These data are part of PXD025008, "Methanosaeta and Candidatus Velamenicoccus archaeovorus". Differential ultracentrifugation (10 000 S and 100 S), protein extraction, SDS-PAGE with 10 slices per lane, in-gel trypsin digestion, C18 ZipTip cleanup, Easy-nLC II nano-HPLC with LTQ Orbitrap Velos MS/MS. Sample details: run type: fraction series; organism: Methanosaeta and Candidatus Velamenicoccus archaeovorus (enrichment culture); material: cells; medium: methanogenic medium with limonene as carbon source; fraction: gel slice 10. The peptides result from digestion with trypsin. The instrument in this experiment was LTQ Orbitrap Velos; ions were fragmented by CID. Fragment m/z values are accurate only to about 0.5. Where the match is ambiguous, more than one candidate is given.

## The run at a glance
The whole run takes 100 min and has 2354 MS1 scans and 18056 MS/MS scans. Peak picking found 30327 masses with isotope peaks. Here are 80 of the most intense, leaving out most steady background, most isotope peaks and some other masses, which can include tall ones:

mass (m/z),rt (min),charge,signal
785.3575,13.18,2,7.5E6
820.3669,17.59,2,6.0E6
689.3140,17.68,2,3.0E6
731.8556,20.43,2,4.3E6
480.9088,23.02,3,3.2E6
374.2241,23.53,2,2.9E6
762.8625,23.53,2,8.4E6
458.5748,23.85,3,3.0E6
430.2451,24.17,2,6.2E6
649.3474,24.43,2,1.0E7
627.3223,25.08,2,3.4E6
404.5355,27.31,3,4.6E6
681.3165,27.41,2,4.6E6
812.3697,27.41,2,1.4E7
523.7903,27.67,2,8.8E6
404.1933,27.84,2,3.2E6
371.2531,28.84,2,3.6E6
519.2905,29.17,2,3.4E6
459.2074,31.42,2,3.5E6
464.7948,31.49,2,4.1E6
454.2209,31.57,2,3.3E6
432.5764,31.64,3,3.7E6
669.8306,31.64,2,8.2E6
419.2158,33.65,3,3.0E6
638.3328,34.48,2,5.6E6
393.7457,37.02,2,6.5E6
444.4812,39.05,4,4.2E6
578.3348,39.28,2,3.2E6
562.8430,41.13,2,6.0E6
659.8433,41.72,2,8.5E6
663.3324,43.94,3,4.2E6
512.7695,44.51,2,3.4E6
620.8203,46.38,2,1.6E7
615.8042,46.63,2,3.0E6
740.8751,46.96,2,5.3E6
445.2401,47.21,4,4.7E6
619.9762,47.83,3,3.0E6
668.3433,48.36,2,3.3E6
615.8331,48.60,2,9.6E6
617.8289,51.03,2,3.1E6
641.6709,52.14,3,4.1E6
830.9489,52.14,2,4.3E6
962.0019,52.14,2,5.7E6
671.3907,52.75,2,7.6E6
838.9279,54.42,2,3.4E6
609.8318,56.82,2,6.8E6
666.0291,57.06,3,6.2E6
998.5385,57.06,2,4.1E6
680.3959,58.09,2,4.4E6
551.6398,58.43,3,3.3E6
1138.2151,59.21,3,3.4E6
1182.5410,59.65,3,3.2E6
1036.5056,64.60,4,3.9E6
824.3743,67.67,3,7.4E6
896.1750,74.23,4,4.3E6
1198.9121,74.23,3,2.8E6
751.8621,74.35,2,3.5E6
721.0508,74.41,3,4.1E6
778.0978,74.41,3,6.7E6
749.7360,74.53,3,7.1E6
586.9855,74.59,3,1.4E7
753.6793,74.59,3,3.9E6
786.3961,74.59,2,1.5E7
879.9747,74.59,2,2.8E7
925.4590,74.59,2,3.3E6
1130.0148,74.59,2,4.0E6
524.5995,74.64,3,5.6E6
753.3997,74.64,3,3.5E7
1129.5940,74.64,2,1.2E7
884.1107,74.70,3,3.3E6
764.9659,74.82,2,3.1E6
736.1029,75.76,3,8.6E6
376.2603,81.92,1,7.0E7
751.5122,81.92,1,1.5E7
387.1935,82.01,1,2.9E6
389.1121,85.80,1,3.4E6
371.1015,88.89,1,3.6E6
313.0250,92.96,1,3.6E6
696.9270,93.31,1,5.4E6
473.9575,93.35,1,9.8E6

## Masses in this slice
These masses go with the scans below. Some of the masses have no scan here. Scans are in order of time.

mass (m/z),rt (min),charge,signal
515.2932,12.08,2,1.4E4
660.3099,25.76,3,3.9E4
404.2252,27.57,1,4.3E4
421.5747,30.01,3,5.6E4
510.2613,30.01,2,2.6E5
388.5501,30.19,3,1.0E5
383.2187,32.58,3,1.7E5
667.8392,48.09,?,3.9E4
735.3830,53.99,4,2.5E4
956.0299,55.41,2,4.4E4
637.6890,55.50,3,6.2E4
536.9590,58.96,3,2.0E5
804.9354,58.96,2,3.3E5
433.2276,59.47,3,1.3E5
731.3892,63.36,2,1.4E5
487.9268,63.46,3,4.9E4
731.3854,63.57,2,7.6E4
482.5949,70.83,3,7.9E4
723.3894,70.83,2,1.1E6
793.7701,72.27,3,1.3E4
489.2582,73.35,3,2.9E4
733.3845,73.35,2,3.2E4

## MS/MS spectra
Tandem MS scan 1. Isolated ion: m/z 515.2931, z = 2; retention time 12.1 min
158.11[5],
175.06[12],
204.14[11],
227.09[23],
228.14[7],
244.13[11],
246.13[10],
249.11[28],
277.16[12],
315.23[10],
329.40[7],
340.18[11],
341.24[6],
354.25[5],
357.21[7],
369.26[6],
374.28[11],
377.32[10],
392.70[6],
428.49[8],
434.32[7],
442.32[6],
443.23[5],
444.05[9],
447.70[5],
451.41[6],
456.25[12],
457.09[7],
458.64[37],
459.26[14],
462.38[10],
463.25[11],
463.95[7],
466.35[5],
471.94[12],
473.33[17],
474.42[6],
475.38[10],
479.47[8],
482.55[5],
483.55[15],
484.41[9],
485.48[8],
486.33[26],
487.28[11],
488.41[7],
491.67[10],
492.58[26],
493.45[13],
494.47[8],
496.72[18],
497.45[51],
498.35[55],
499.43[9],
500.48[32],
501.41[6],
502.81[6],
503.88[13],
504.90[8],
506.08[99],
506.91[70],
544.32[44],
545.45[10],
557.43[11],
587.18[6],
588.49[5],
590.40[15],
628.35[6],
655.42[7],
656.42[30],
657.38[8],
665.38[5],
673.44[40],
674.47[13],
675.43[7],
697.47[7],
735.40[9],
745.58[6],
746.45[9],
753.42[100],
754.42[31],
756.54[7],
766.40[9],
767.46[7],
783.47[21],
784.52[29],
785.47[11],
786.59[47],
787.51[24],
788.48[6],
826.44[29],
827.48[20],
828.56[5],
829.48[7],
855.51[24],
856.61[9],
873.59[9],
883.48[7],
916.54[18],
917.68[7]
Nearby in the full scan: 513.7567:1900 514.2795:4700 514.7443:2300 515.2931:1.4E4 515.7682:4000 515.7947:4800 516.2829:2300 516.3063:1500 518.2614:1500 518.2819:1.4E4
Putative peptide: SRIEAVQAR [confident]
Peaks accounted for:
175.06 y1
246.13 y2
374.28 y3
473.33 y4
544.32 y5
673.44 y6
786.59 y7
471.94 y8^2
244.13 b2
486.33 b4
557.43 b5
656.42 b6
784.52 b7
855.51 b8
158.11 y1-17
655.42 y6-18
227.09 b2-17
340.18 b3-17
766.40 b7-18
506.08 precursor-18^2
474.42 y4 isotope
487.28 b4 isotope
545.45 y5 isotope
657.38 b6 isotope
674.47 y6 isotope
785.47 b7 isotope
787.51 y7 isotope
856.61 b8 isotope

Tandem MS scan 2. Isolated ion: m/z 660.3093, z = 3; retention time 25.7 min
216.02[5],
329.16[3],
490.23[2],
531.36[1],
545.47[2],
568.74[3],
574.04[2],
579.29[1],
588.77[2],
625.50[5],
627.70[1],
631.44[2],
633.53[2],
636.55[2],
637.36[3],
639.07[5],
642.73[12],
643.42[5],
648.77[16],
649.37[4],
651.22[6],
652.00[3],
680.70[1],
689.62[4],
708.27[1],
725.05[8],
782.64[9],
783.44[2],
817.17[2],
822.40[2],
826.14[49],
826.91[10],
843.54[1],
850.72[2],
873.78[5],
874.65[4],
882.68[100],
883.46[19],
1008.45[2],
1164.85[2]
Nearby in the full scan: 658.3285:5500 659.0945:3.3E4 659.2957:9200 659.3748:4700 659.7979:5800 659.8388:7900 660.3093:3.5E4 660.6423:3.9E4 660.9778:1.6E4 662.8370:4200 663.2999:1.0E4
Putative peptide: SQLSDAQLKGENAM[Oxidation]EEGR [confident]
Peaks accounted for:
637.36 y5
1008.45 y9
568.74 y10^2
689.62 y12^2
725.05 y13^2
782.64 y14^2
826.14 y15^2
882.68 y16^2
588.77 y16^3
216.02 b2
329.16 b3
636.55 b12^2

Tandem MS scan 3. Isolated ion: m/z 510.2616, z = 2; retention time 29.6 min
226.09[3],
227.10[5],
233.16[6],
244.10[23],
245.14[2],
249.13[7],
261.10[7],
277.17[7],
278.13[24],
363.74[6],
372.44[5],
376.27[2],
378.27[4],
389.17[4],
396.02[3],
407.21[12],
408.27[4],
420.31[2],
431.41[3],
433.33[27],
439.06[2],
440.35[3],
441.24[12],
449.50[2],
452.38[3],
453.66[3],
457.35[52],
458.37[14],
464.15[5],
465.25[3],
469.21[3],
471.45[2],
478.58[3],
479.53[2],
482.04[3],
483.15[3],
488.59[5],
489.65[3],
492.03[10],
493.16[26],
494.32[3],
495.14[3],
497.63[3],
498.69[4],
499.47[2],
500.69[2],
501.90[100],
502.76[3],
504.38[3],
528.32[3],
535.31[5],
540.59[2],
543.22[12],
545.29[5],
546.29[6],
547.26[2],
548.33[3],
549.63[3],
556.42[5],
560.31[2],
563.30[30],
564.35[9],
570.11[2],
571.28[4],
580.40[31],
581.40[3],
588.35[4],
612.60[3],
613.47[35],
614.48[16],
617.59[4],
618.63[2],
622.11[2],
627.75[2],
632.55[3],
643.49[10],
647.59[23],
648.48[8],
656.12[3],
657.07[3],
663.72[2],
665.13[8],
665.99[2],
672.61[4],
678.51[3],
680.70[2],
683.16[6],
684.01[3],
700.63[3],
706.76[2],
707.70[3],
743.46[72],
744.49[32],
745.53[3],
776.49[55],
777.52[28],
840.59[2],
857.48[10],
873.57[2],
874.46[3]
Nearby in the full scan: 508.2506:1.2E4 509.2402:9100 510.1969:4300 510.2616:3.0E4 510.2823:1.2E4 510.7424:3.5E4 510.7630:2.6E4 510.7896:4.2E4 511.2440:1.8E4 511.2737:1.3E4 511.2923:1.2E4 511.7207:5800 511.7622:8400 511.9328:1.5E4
Putative peptide: DQYGVPNVK [probable]
Peaks accounted for:
457.35 y4
556.42 y5
613.47 y6
776.49 y7
244.10 b2
407.21 b3
464.15 b4
563.30 b5
226.09 b2-18
227.10 b2-17
389.17 b3-18
545.29 b5-18
546.29 b5-17
408.27 b3 isotope
458.37 y4 isotope
547.26 b5-17 isotope
564.35 b5 isotope
614.48 y6 isotope
777.52 y7 isotope

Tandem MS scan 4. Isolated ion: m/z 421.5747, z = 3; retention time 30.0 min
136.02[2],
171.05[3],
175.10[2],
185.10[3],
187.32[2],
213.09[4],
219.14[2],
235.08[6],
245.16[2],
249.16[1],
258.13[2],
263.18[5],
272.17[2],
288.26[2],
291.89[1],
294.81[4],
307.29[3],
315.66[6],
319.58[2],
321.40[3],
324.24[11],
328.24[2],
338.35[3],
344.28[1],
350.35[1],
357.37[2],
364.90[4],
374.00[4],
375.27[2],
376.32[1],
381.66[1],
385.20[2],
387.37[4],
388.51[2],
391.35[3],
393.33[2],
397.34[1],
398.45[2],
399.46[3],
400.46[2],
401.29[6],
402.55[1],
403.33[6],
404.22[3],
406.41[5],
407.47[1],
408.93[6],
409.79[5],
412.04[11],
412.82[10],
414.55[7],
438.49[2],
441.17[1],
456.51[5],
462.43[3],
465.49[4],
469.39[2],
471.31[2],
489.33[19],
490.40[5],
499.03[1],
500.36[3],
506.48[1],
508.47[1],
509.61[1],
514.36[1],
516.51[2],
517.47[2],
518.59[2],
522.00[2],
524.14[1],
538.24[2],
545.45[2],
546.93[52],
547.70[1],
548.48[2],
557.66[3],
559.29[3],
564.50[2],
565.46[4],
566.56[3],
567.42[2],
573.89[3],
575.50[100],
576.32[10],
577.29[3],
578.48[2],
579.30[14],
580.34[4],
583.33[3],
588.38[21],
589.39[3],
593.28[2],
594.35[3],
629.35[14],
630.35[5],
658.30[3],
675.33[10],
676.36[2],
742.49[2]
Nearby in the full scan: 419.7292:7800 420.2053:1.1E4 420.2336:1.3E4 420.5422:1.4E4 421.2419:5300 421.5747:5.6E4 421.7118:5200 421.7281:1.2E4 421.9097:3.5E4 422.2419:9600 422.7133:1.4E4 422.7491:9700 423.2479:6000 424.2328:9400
Putative peptide: LGYQNVVDVKK [confident]
Peaks accounted for:
489.33 y4
588.38 y5
546.93 y9^2
575.50 y10^2
171.05 b2
675.33 b6
490.40 y4 isotope
589.39 y5 isotope
676.36 b6 isotope

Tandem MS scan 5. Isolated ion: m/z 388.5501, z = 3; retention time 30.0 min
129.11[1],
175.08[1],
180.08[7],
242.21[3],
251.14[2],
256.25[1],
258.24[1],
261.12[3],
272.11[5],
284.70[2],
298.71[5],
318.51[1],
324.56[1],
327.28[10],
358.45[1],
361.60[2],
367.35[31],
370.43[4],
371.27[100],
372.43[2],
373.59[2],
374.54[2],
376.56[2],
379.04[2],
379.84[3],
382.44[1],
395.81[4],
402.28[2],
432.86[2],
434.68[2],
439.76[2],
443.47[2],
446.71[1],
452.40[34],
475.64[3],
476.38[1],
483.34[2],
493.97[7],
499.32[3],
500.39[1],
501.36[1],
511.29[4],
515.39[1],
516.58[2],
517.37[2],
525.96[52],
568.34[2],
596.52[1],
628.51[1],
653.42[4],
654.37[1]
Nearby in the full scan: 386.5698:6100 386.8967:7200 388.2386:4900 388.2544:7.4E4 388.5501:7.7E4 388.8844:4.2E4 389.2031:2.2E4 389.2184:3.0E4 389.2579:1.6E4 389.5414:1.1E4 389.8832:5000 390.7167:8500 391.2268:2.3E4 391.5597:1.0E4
Putative peptide: IM[Oxidation]IHGPNLPR [confident]
Peaks accounted for:
272.11 y2
499.32 y4
298.71 y5^2
653.42 y6
327.28 y6^2
395.81 y7^2
452.40 y8^2
525.96 y9^2
261.12 b2
511.29 b4
367.35 y3-18
500.39 y4 isotope
654.37 y6 isotope

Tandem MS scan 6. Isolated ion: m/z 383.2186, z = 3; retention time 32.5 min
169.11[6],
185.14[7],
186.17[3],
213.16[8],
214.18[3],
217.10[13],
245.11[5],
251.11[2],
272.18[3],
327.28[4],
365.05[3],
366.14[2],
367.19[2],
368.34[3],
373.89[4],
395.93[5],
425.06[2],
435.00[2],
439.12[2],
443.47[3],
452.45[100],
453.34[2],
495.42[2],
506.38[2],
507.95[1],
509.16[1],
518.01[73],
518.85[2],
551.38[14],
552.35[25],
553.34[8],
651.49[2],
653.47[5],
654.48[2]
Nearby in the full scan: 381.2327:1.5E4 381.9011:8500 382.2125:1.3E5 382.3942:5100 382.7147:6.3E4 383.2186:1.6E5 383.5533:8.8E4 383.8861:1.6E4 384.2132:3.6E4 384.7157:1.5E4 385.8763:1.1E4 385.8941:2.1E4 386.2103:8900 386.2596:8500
Against scan 5, this peptide measures about 15.99 Da lighter. The peaks in common include that scan's y2, y6, y6^2, y7^2 and y8^2. Moved by the same mass, divided by the ion's charge: that scan's b2 to 245.11, y9^2 to 518.01.
Putative peptide: IMIHGPNLPR [confident]
Peaks accounted for:
272.18 y2
653.47 y6
327.28 y6^2
395.93 y7^2
452.45 y8^2
518.01 y9^2
245.11 b2
552.35 b5
368.34 y3-17
217.10 a2
553.34 b5 isotope
654.48 y6 isotope

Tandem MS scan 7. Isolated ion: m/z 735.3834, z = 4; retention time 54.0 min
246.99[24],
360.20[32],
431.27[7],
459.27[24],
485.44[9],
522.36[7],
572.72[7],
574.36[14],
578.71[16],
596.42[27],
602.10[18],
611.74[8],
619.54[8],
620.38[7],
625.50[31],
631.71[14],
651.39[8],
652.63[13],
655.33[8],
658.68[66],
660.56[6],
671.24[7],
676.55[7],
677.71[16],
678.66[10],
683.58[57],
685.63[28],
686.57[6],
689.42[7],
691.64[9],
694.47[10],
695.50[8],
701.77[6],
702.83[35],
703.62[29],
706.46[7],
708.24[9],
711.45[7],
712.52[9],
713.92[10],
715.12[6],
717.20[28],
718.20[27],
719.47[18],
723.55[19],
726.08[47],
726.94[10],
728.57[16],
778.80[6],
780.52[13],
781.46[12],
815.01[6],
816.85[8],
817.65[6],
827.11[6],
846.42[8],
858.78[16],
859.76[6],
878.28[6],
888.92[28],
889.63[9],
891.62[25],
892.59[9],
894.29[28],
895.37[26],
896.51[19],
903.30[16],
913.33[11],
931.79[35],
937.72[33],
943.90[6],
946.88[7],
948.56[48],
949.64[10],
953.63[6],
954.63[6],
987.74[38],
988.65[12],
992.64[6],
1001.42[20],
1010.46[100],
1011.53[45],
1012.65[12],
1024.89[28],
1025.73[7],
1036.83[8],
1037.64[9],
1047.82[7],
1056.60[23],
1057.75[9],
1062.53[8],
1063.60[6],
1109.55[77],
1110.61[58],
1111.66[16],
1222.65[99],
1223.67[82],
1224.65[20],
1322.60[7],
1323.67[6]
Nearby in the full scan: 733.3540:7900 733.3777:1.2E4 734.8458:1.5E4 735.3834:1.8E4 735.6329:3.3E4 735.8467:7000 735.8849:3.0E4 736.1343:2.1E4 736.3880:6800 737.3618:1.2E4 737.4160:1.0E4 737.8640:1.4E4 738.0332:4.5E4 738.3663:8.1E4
Putative peptide: KPMPDIAAAHGIPYVATASVGYPQDIQK [confident]
Peaks accounted for:
728.57 y6
891.62 y7
948.56 y8
689.42 y13^2
602.10 b12^2
816.85 b16^2
903.30 b18^2
1024.89 b21^2
683.58 b21^3
888.92 b26^3
711.45 y6-17
937.72 y27^3 or b19-18^2
892.59 y7 isotope
949.64 y8 isotope

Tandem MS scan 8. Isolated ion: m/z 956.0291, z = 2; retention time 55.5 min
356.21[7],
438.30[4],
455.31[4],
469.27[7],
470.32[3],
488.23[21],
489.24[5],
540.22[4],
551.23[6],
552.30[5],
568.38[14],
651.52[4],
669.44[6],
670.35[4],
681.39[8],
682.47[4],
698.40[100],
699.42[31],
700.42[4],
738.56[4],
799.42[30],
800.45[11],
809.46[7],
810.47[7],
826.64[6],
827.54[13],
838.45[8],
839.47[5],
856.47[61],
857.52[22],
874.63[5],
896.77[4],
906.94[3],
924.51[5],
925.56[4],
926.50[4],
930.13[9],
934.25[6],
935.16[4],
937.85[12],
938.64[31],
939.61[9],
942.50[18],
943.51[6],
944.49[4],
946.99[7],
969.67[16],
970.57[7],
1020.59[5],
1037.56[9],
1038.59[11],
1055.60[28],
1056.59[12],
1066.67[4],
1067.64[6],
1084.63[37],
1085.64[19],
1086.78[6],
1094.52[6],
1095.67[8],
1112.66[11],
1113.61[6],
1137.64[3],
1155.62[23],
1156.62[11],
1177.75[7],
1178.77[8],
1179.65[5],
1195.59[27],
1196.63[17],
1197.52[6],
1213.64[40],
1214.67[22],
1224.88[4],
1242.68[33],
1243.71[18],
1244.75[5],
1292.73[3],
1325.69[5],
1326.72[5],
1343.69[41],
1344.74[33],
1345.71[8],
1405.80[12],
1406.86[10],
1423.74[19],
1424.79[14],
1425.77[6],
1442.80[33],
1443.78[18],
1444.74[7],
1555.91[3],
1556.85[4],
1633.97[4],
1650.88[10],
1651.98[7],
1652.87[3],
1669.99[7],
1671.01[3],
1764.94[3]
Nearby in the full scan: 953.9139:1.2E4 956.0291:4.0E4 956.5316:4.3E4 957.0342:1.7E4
Putative peptide: IQNIVTSADLGTPINLNK [confident]
Peaks accounted for:
488.23 y4
698.40 y6
799.42 y7
856.47 y8
969.67 y9
1084.63 y10
1155.62 y11
1242.68 y12
1343.69 y13
1442.80 y14
1555.91 y15
1669.99 y16
469.27 b4
568.38 b5
669.44 b6
827.54 b8
942.50 b9
1055.60 b10
1112.66 b11
1213.64 b12
1423.74 b14
1650.88 b16
1764.94 b17
681.39 y6-17
838.45 y8-18
1066.67 y10-18
1067.64 y10-17
1137.64 y11-18
1325.69 y13-18
1326.72 y13-17
551.23 b5-17
651.52 b6-18
809.46 b8-18
924.51 b9-18
1037.56 b10-18
1038.59 b10-17
1094.52 b11-18
1195.59 b12-18
1292.73 b13-18
1405.80 b14-18
1633.97 b16-17
946.99 precursor-18^2
489.24 y4 isotope
682.47 y6-17 isotope
699.42 y6 isotope
800.45 y7 isotope
857.52 y8 isotope
943.51 b9 isotope
970.57 y9 isotope
1056.59 b10 isotope
1085.64 y10 isotope
1113.61 b11 isotope
1156.62 y11 isotope
1214.67 b12 isotope
1243.71 y12 isotope
1344.74 y13 isotope
1406.86 b14-18 isotope
1443.78 y14 isotope
1671.01 y16 isotope

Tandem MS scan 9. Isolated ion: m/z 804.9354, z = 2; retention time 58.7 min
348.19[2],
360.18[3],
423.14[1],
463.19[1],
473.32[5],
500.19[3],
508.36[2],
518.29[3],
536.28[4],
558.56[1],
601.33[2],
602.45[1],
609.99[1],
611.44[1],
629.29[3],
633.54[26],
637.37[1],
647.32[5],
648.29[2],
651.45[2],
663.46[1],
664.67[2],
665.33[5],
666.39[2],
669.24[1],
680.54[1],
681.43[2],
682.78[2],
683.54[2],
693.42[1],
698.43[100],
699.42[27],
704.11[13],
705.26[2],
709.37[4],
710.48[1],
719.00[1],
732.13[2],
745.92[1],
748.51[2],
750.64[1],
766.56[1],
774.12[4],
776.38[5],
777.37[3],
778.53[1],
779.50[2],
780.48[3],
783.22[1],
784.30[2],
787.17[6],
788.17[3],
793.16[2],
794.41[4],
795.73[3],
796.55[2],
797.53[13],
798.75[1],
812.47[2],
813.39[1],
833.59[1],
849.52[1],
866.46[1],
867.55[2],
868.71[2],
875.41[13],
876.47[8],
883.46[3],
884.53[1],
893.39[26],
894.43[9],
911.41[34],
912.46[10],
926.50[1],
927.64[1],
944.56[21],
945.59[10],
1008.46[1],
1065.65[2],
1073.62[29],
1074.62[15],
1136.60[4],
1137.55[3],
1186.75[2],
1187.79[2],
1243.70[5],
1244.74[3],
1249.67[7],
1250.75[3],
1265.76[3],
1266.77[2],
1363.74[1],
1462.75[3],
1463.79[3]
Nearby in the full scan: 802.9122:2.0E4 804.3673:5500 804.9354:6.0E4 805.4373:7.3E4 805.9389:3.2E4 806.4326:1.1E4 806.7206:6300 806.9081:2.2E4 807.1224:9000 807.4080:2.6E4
Putative peptide: TTYGIEFVPGAINVK [confident]
Peaks accounted for:
360.18 y3
473.32 y4
601.33 y6
698.43 y7
797.53 y8
944.56 y9
1073.62 y10
1186.75 y11
1243.70 y12
704.11 y13^2
536.28 b5
665.33 b6
911.41 b8
1136.60 b11
1249.67 b12
1462.75 b14
681.43 y7-17
780.48 y8-17
518.29 b5-18
647.32 b6-18
794.41 b7-18
893.39 b8-18
508.36 a5
883.46 a8
602.45 y6 isotope
666.39 b6 isotope
699.42 y7 isotope
894.43 b8-18 isotope
912.46 b8 isotope
945.59 y9 isotope
1074.62 y10 isotope
1137.55 b11 isotope
1187.79 y11 isotope
1244.74 y12 isotope
1250.75 b12 isotope
1463.79 b14 isotope

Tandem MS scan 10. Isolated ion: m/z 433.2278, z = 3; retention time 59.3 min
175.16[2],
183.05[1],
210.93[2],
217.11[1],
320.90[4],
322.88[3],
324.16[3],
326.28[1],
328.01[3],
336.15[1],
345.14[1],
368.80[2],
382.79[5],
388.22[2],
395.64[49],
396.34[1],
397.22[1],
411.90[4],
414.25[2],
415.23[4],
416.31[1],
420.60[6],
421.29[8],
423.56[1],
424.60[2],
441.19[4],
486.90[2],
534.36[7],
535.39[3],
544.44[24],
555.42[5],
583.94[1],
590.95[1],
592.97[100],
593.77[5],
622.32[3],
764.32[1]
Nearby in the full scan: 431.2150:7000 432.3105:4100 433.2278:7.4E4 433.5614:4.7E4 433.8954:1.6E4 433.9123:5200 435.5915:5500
Putative peptide: LPDDWHLFVR [confident]
Peaks accounted for:
421.29 y3
534.36 y4
486.90 y7^2
544.44 y8^2
592.97 y9^2
395.64 y9^3
441.19 b4
764.32 b6
382.79 b6^2
535.39 y4 isotope

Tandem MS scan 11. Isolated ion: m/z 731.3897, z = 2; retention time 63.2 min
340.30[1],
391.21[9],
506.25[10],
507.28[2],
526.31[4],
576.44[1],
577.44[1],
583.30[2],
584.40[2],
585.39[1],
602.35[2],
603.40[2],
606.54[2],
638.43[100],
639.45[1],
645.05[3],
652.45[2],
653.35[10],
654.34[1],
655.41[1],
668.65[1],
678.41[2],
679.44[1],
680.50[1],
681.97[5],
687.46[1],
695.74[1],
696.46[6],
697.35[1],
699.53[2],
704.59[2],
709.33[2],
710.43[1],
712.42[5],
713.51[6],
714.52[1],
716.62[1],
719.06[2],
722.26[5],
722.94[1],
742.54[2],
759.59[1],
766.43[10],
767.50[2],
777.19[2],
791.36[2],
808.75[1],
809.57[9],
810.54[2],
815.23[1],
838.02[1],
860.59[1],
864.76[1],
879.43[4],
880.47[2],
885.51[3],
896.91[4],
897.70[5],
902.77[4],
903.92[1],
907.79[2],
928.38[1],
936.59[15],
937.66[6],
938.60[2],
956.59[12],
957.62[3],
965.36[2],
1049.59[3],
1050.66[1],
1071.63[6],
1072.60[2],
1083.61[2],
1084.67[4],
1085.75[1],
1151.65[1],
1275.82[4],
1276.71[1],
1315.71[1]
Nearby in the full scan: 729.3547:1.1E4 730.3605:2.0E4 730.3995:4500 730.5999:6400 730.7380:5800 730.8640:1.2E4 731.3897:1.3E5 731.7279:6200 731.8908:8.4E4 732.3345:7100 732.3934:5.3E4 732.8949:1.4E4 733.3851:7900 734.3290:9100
Putative peptide: VSPELGLIFDPM[Oxidation]K [confident]
Peaks accounted for:
391.21 y3
506.25 y4
653.35 y5
766.43 y6
879.43 y7
936.59 y8
1049.59 y9
1275.82 y11
638.43 y11^2
681.97 y12^2
526.31 b5
583.30 b6
696.46 b7
809.57 b8
956.59 b9
1071.63 b10
507.28 y4 isotope
654.34 y5 isotope
697.35 b7 isotope
767.50 y6 isotope
810.54 b8 isotope
880.47 y7 isotope
937.66 y8 isotope
957.62 b9 isotope
1050.66 y9 isotope
1072.60 b10 isotope
1276.71 y11 isotope

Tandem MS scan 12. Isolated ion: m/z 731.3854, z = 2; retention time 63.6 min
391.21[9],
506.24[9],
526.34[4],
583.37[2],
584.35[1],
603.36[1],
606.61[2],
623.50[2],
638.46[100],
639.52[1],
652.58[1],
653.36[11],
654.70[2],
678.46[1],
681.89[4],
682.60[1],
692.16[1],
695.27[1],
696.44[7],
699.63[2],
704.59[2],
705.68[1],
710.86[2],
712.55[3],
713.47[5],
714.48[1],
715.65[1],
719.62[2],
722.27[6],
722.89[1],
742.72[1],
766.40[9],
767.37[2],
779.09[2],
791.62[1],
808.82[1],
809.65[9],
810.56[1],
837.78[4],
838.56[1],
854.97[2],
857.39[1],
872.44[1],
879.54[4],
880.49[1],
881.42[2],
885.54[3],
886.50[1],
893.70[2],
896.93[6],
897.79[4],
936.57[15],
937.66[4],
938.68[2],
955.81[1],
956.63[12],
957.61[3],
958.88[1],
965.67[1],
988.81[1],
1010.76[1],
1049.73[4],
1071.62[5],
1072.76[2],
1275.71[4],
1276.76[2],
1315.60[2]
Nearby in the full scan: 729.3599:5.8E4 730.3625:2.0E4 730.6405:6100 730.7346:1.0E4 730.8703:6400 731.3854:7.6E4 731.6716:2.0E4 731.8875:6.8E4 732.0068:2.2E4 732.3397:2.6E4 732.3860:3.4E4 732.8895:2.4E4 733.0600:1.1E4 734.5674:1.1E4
Same precursor as scan 11 and at about the same time. The peaks in common include scan 11's y5, y6, y7, y8, y9, y11, y11^2 and y12^2.
Putative peptide: VSPELGLIFDPM[Oxidation]K [confident]
Peaks accounted for:
391.21 y3
506.24 y4
653.36 y5
766.40 y6
879.54 y7
936.57 y8
1049.73 y9
1275.71 y11
638.46 y11^2
681.89 y12^2
526.34 b5
696.44 b7
809.65 b8
956.63 b9
1071.62 b10
767.37 y6 isotope
810.56 b8 isotope
880.49 y7 isotope
937.66 y8 isotope
957.61 b9 isotope
1072.76 b10 isotope
1276.76 y11 isotope

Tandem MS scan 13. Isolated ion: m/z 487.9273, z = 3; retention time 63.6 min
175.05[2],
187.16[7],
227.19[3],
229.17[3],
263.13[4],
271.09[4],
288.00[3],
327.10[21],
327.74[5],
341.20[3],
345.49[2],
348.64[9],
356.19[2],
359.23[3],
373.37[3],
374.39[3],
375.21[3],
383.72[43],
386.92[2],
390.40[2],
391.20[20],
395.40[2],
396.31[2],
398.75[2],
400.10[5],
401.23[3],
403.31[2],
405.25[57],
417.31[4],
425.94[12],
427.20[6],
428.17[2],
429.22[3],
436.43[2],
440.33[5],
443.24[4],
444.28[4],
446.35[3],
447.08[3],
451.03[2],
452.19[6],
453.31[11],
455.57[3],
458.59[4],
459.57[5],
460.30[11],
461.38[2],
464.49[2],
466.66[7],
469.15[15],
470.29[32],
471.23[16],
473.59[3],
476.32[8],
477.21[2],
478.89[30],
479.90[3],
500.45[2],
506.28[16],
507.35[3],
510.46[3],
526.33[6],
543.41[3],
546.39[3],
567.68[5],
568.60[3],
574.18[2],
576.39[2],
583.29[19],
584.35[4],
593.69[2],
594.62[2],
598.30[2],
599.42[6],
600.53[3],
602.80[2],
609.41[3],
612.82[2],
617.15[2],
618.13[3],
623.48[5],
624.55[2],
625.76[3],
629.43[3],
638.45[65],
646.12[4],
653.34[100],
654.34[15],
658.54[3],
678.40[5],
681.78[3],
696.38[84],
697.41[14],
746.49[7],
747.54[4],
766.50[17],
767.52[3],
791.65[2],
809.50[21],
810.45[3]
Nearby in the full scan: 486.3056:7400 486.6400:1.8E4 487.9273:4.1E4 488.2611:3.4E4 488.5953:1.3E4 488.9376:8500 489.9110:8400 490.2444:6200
Same neutral mass as scan 12, in a different charge state and at about the same time. The peaks in common include scan 12's b5, b7, b8, y3, y4, y5, y6 and y11^2.
Putative peptide: VSPELGLIFDPM[Oxidation]K [confident]
Peaks accounted for:
391.20 y3
506.28 y4
653.34 y5
327.10 y5^2
766.50 y6
383.72 y6^2
469.15 y8^2
638.45 y11^2
187.16 b2
526.33 b5
583.29 b6
696.38 b7
348.64 b7^2
809.50 b8
405.25 b8^2
478.89 b9^2
507.35 y4 isotope
584.35 b6 isotope
654.34 y5 isotope
697.41 b7 isotope
767.52 y6 isotope
810.45 b8 isotope

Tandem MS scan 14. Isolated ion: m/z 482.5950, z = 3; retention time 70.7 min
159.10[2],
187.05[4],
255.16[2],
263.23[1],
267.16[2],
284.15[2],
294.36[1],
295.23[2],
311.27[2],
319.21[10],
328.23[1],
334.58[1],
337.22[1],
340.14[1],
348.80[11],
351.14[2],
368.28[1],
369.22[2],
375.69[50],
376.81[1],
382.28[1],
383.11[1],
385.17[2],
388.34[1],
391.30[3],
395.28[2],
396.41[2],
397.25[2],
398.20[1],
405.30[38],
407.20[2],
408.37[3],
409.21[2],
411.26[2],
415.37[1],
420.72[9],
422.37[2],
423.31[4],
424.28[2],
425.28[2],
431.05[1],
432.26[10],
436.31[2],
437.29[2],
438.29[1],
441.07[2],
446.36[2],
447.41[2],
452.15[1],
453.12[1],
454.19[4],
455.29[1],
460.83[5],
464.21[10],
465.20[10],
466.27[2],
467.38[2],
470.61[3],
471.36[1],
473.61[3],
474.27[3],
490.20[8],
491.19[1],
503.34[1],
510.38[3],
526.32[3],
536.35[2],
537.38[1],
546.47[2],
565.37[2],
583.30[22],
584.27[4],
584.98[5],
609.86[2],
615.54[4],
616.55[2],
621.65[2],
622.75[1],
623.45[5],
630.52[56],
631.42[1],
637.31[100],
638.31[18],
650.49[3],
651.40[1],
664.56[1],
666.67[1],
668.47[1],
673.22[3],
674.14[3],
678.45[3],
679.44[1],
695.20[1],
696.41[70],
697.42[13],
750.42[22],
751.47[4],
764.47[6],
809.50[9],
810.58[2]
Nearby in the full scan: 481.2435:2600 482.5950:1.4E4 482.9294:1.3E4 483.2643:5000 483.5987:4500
Relative to scan 12, this peptide measures about 15.99 Da lighter. The peaks in common include that scan's b5, b7 and b8. Shifted by that mass, divided by the ion's charge: scan 12's y4 to 490.20, y5 to 637.31, y6 to 750.42, y11^2 to 630.52.
Putative peptide: VSPELGLIFDPMK [confident]
Peaks accounted for:
490.20 y4
637.31 y5
319.21 y5^2
750.42 y6
375.69 y6^2
432.26 y7^2
460.83 y8^2
630.52 y11^2
187.05 b2
526.32 b5
583.30 b6
696.41 b7
348.80 b7^2
809.50 b8
405.30 b8^2
584.98 b11^2
650.49 b12^2
491.19 y4 isotope
584.27 b6 isotope
638.31 y5 isotope
697.42 b7 isotope
751.47 y6 isotope
810.58 b8 isotope

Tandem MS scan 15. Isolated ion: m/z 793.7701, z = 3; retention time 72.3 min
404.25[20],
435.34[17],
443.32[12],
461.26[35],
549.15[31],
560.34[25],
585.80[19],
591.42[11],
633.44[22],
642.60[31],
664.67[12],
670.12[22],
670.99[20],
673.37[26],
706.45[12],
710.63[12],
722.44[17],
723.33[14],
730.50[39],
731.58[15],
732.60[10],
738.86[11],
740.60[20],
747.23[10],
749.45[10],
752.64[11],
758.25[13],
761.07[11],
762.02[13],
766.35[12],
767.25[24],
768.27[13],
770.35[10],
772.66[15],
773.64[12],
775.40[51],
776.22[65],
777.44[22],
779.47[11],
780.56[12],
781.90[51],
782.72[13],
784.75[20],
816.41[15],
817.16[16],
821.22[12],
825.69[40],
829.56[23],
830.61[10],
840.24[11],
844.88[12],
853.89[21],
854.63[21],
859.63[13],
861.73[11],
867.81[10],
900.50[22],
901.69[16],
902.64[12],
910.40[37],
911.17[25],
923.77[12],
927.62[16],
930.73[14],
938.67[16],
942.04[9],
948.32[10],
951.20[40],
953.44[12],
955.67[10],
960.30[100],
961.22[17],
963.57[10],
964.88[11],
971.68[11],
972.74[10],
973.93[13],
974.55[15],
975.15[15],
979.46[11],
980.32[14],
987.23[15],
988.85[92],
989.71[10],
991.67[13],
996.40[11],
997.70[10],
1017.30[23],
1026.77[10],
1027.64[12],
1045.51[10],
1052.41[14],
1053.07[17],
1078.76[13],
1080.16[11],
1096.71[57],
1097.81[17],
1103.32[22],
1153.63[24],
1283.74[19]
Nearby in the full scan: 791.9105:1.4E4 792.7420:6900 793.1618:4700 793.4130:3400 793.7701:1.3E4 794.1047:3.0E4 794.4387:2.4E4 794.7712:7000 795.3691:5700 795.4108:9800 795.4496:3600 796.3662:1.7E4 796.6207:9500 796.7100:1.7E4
Putative peptide: NRDGDLVGTIELPVAVGLVGGATR [confident]
Peaks accounted for:
404.25 y4
461.26 y5
560.34 y6
673.37 y7
730.50 y8
829.56 y9
900.50 y10
1096.71 y12
549.15 y12^2
670.12 y14^2
997.70 y21^2
770.35 b7
585.80 b11^2
1283.74 b12
642.60 b12^2
740.60 b14^2
776.22 b15^2
825.69 b16^2
960.30 b19^2
988.85 b20^2
1017.30 b21^2
1103.32 b23^2
951.20 b19-18^2
910.40 b18^2 or b9-18
731.58 y8 isotope
830.61 y9 isotope
901.69 y10 isotope
1097.81 y12 isotope

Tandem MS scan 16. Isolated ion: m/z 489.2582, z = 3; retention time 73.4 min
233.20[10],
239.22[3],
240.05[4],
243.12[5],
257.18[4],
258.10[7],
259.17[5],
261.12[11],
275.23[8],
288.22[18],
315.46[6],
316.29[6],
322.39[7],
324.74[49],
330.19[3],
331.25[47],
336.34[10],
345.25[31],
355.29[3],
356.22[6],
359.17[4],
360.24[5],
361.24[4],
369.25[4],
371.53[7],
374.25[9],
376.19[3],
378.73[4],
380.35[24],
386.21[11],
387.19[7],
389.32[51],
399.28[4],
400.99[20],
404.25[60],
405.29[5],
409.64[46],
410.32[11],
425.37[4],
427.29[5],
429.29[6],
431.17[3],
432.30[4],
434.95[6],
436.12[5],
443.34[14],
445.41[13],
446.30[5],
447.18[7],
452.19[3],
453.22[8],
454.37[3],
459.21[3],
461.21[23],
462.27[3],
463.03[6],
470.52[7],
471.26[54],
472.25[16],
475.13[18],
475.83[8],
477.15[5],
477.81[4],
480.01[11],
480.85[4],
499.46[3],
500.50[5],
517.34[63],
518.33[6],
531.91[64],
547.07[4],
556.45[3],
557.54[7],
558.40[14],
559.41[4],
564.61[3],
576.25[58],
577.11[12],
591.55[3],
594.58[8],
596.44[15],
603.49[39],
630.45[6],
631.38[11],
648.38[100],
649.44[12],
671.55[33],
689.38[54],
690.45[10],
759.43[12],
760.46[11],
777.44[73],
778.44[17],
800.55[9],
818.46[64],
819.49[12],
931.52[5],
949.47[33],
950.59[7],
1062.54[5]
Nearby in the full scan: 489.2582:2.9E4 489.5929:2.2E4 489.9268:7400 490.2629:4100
Putative peptide: FLIDSIEMLEQK [confident]
Peaks accounted for:
275.23 y2
404.25 y3
517.34 y4
648.38 y5
324.74 y5^2
777.44 y6
389.32 y6^2
603.49 y10^2
261.12 b2
374.25 b3
576.25 b5
689.38 b6
345.25 b6^2
818.46 b7
409.64 b7^2
949.47 b8
475.13 b8^2
1062.54 b9
531.91 b9^2
596.44 b10^2
257.18 y2-18
386.21 y3-18
631.38 y5-17
759.43 y6-18
380.35 y6-18^2
356.22 b3-18
471.26 b4-18
558.40 b5-18
336.34 b6-18^2
400.99 b7-18^2
931.52 b8-18
233.20 a2
405.29 y3 isotope
472.25 b4-18 isotope
518.33 y4 isotope
559.41 b5-18 isotope
577.11 b5 isotope
649.44 y5 isotope
690.45 b6 isotope
778.44 y6 isotope
819.49 b7 isotope
950.59 b8 isotope

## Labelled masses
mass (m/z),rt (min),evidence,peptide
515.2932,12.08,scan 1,SRIEAVQAR
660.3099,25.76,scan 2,SQLSDAQLKGENAM[Oxidation]EEGR
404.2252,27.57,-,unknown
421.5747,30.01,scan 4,LGYQNVVDVKK
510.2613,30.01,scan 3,DQYGVPNVK
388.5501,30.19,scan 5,IM[Oxidation]IHGPNLPR
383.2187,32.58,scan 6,IMIHGPNLPR
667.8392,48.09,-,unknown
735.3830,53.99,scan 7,KPMPDIAAAHGIPYVATASVGYPQDIQK
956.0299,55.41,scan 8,IQNIVTSADLGTPINLNK
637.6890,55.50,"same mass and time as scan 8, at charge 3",IQNIVTSADLGTPINLNK
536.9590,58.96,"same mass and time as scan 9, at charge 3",TTYGIEFVPGAINVK
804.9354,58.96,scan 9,TTYGIEFVPGAINVK
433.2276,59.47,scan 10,LPDDWHLFVR
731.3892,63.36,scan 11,VSPELGLIFDPM[Oxidation]K
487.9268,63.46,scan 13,VSPELGLIFDPM[Oxidation]K
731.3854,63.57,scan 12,VSPELGLIFDPM[Oxidation]K
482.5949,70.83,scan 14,VSPELGLIFDPMK
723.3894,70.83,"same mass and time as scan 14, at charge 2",VSPELGLIFDPMK
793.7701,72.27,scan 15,NRDGDLVGTIELPVAVGLVGGATR
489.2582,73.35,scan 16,FLIDSIEMLEQK
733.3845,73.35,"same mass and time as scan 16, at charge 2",FLIDSIEMLEQK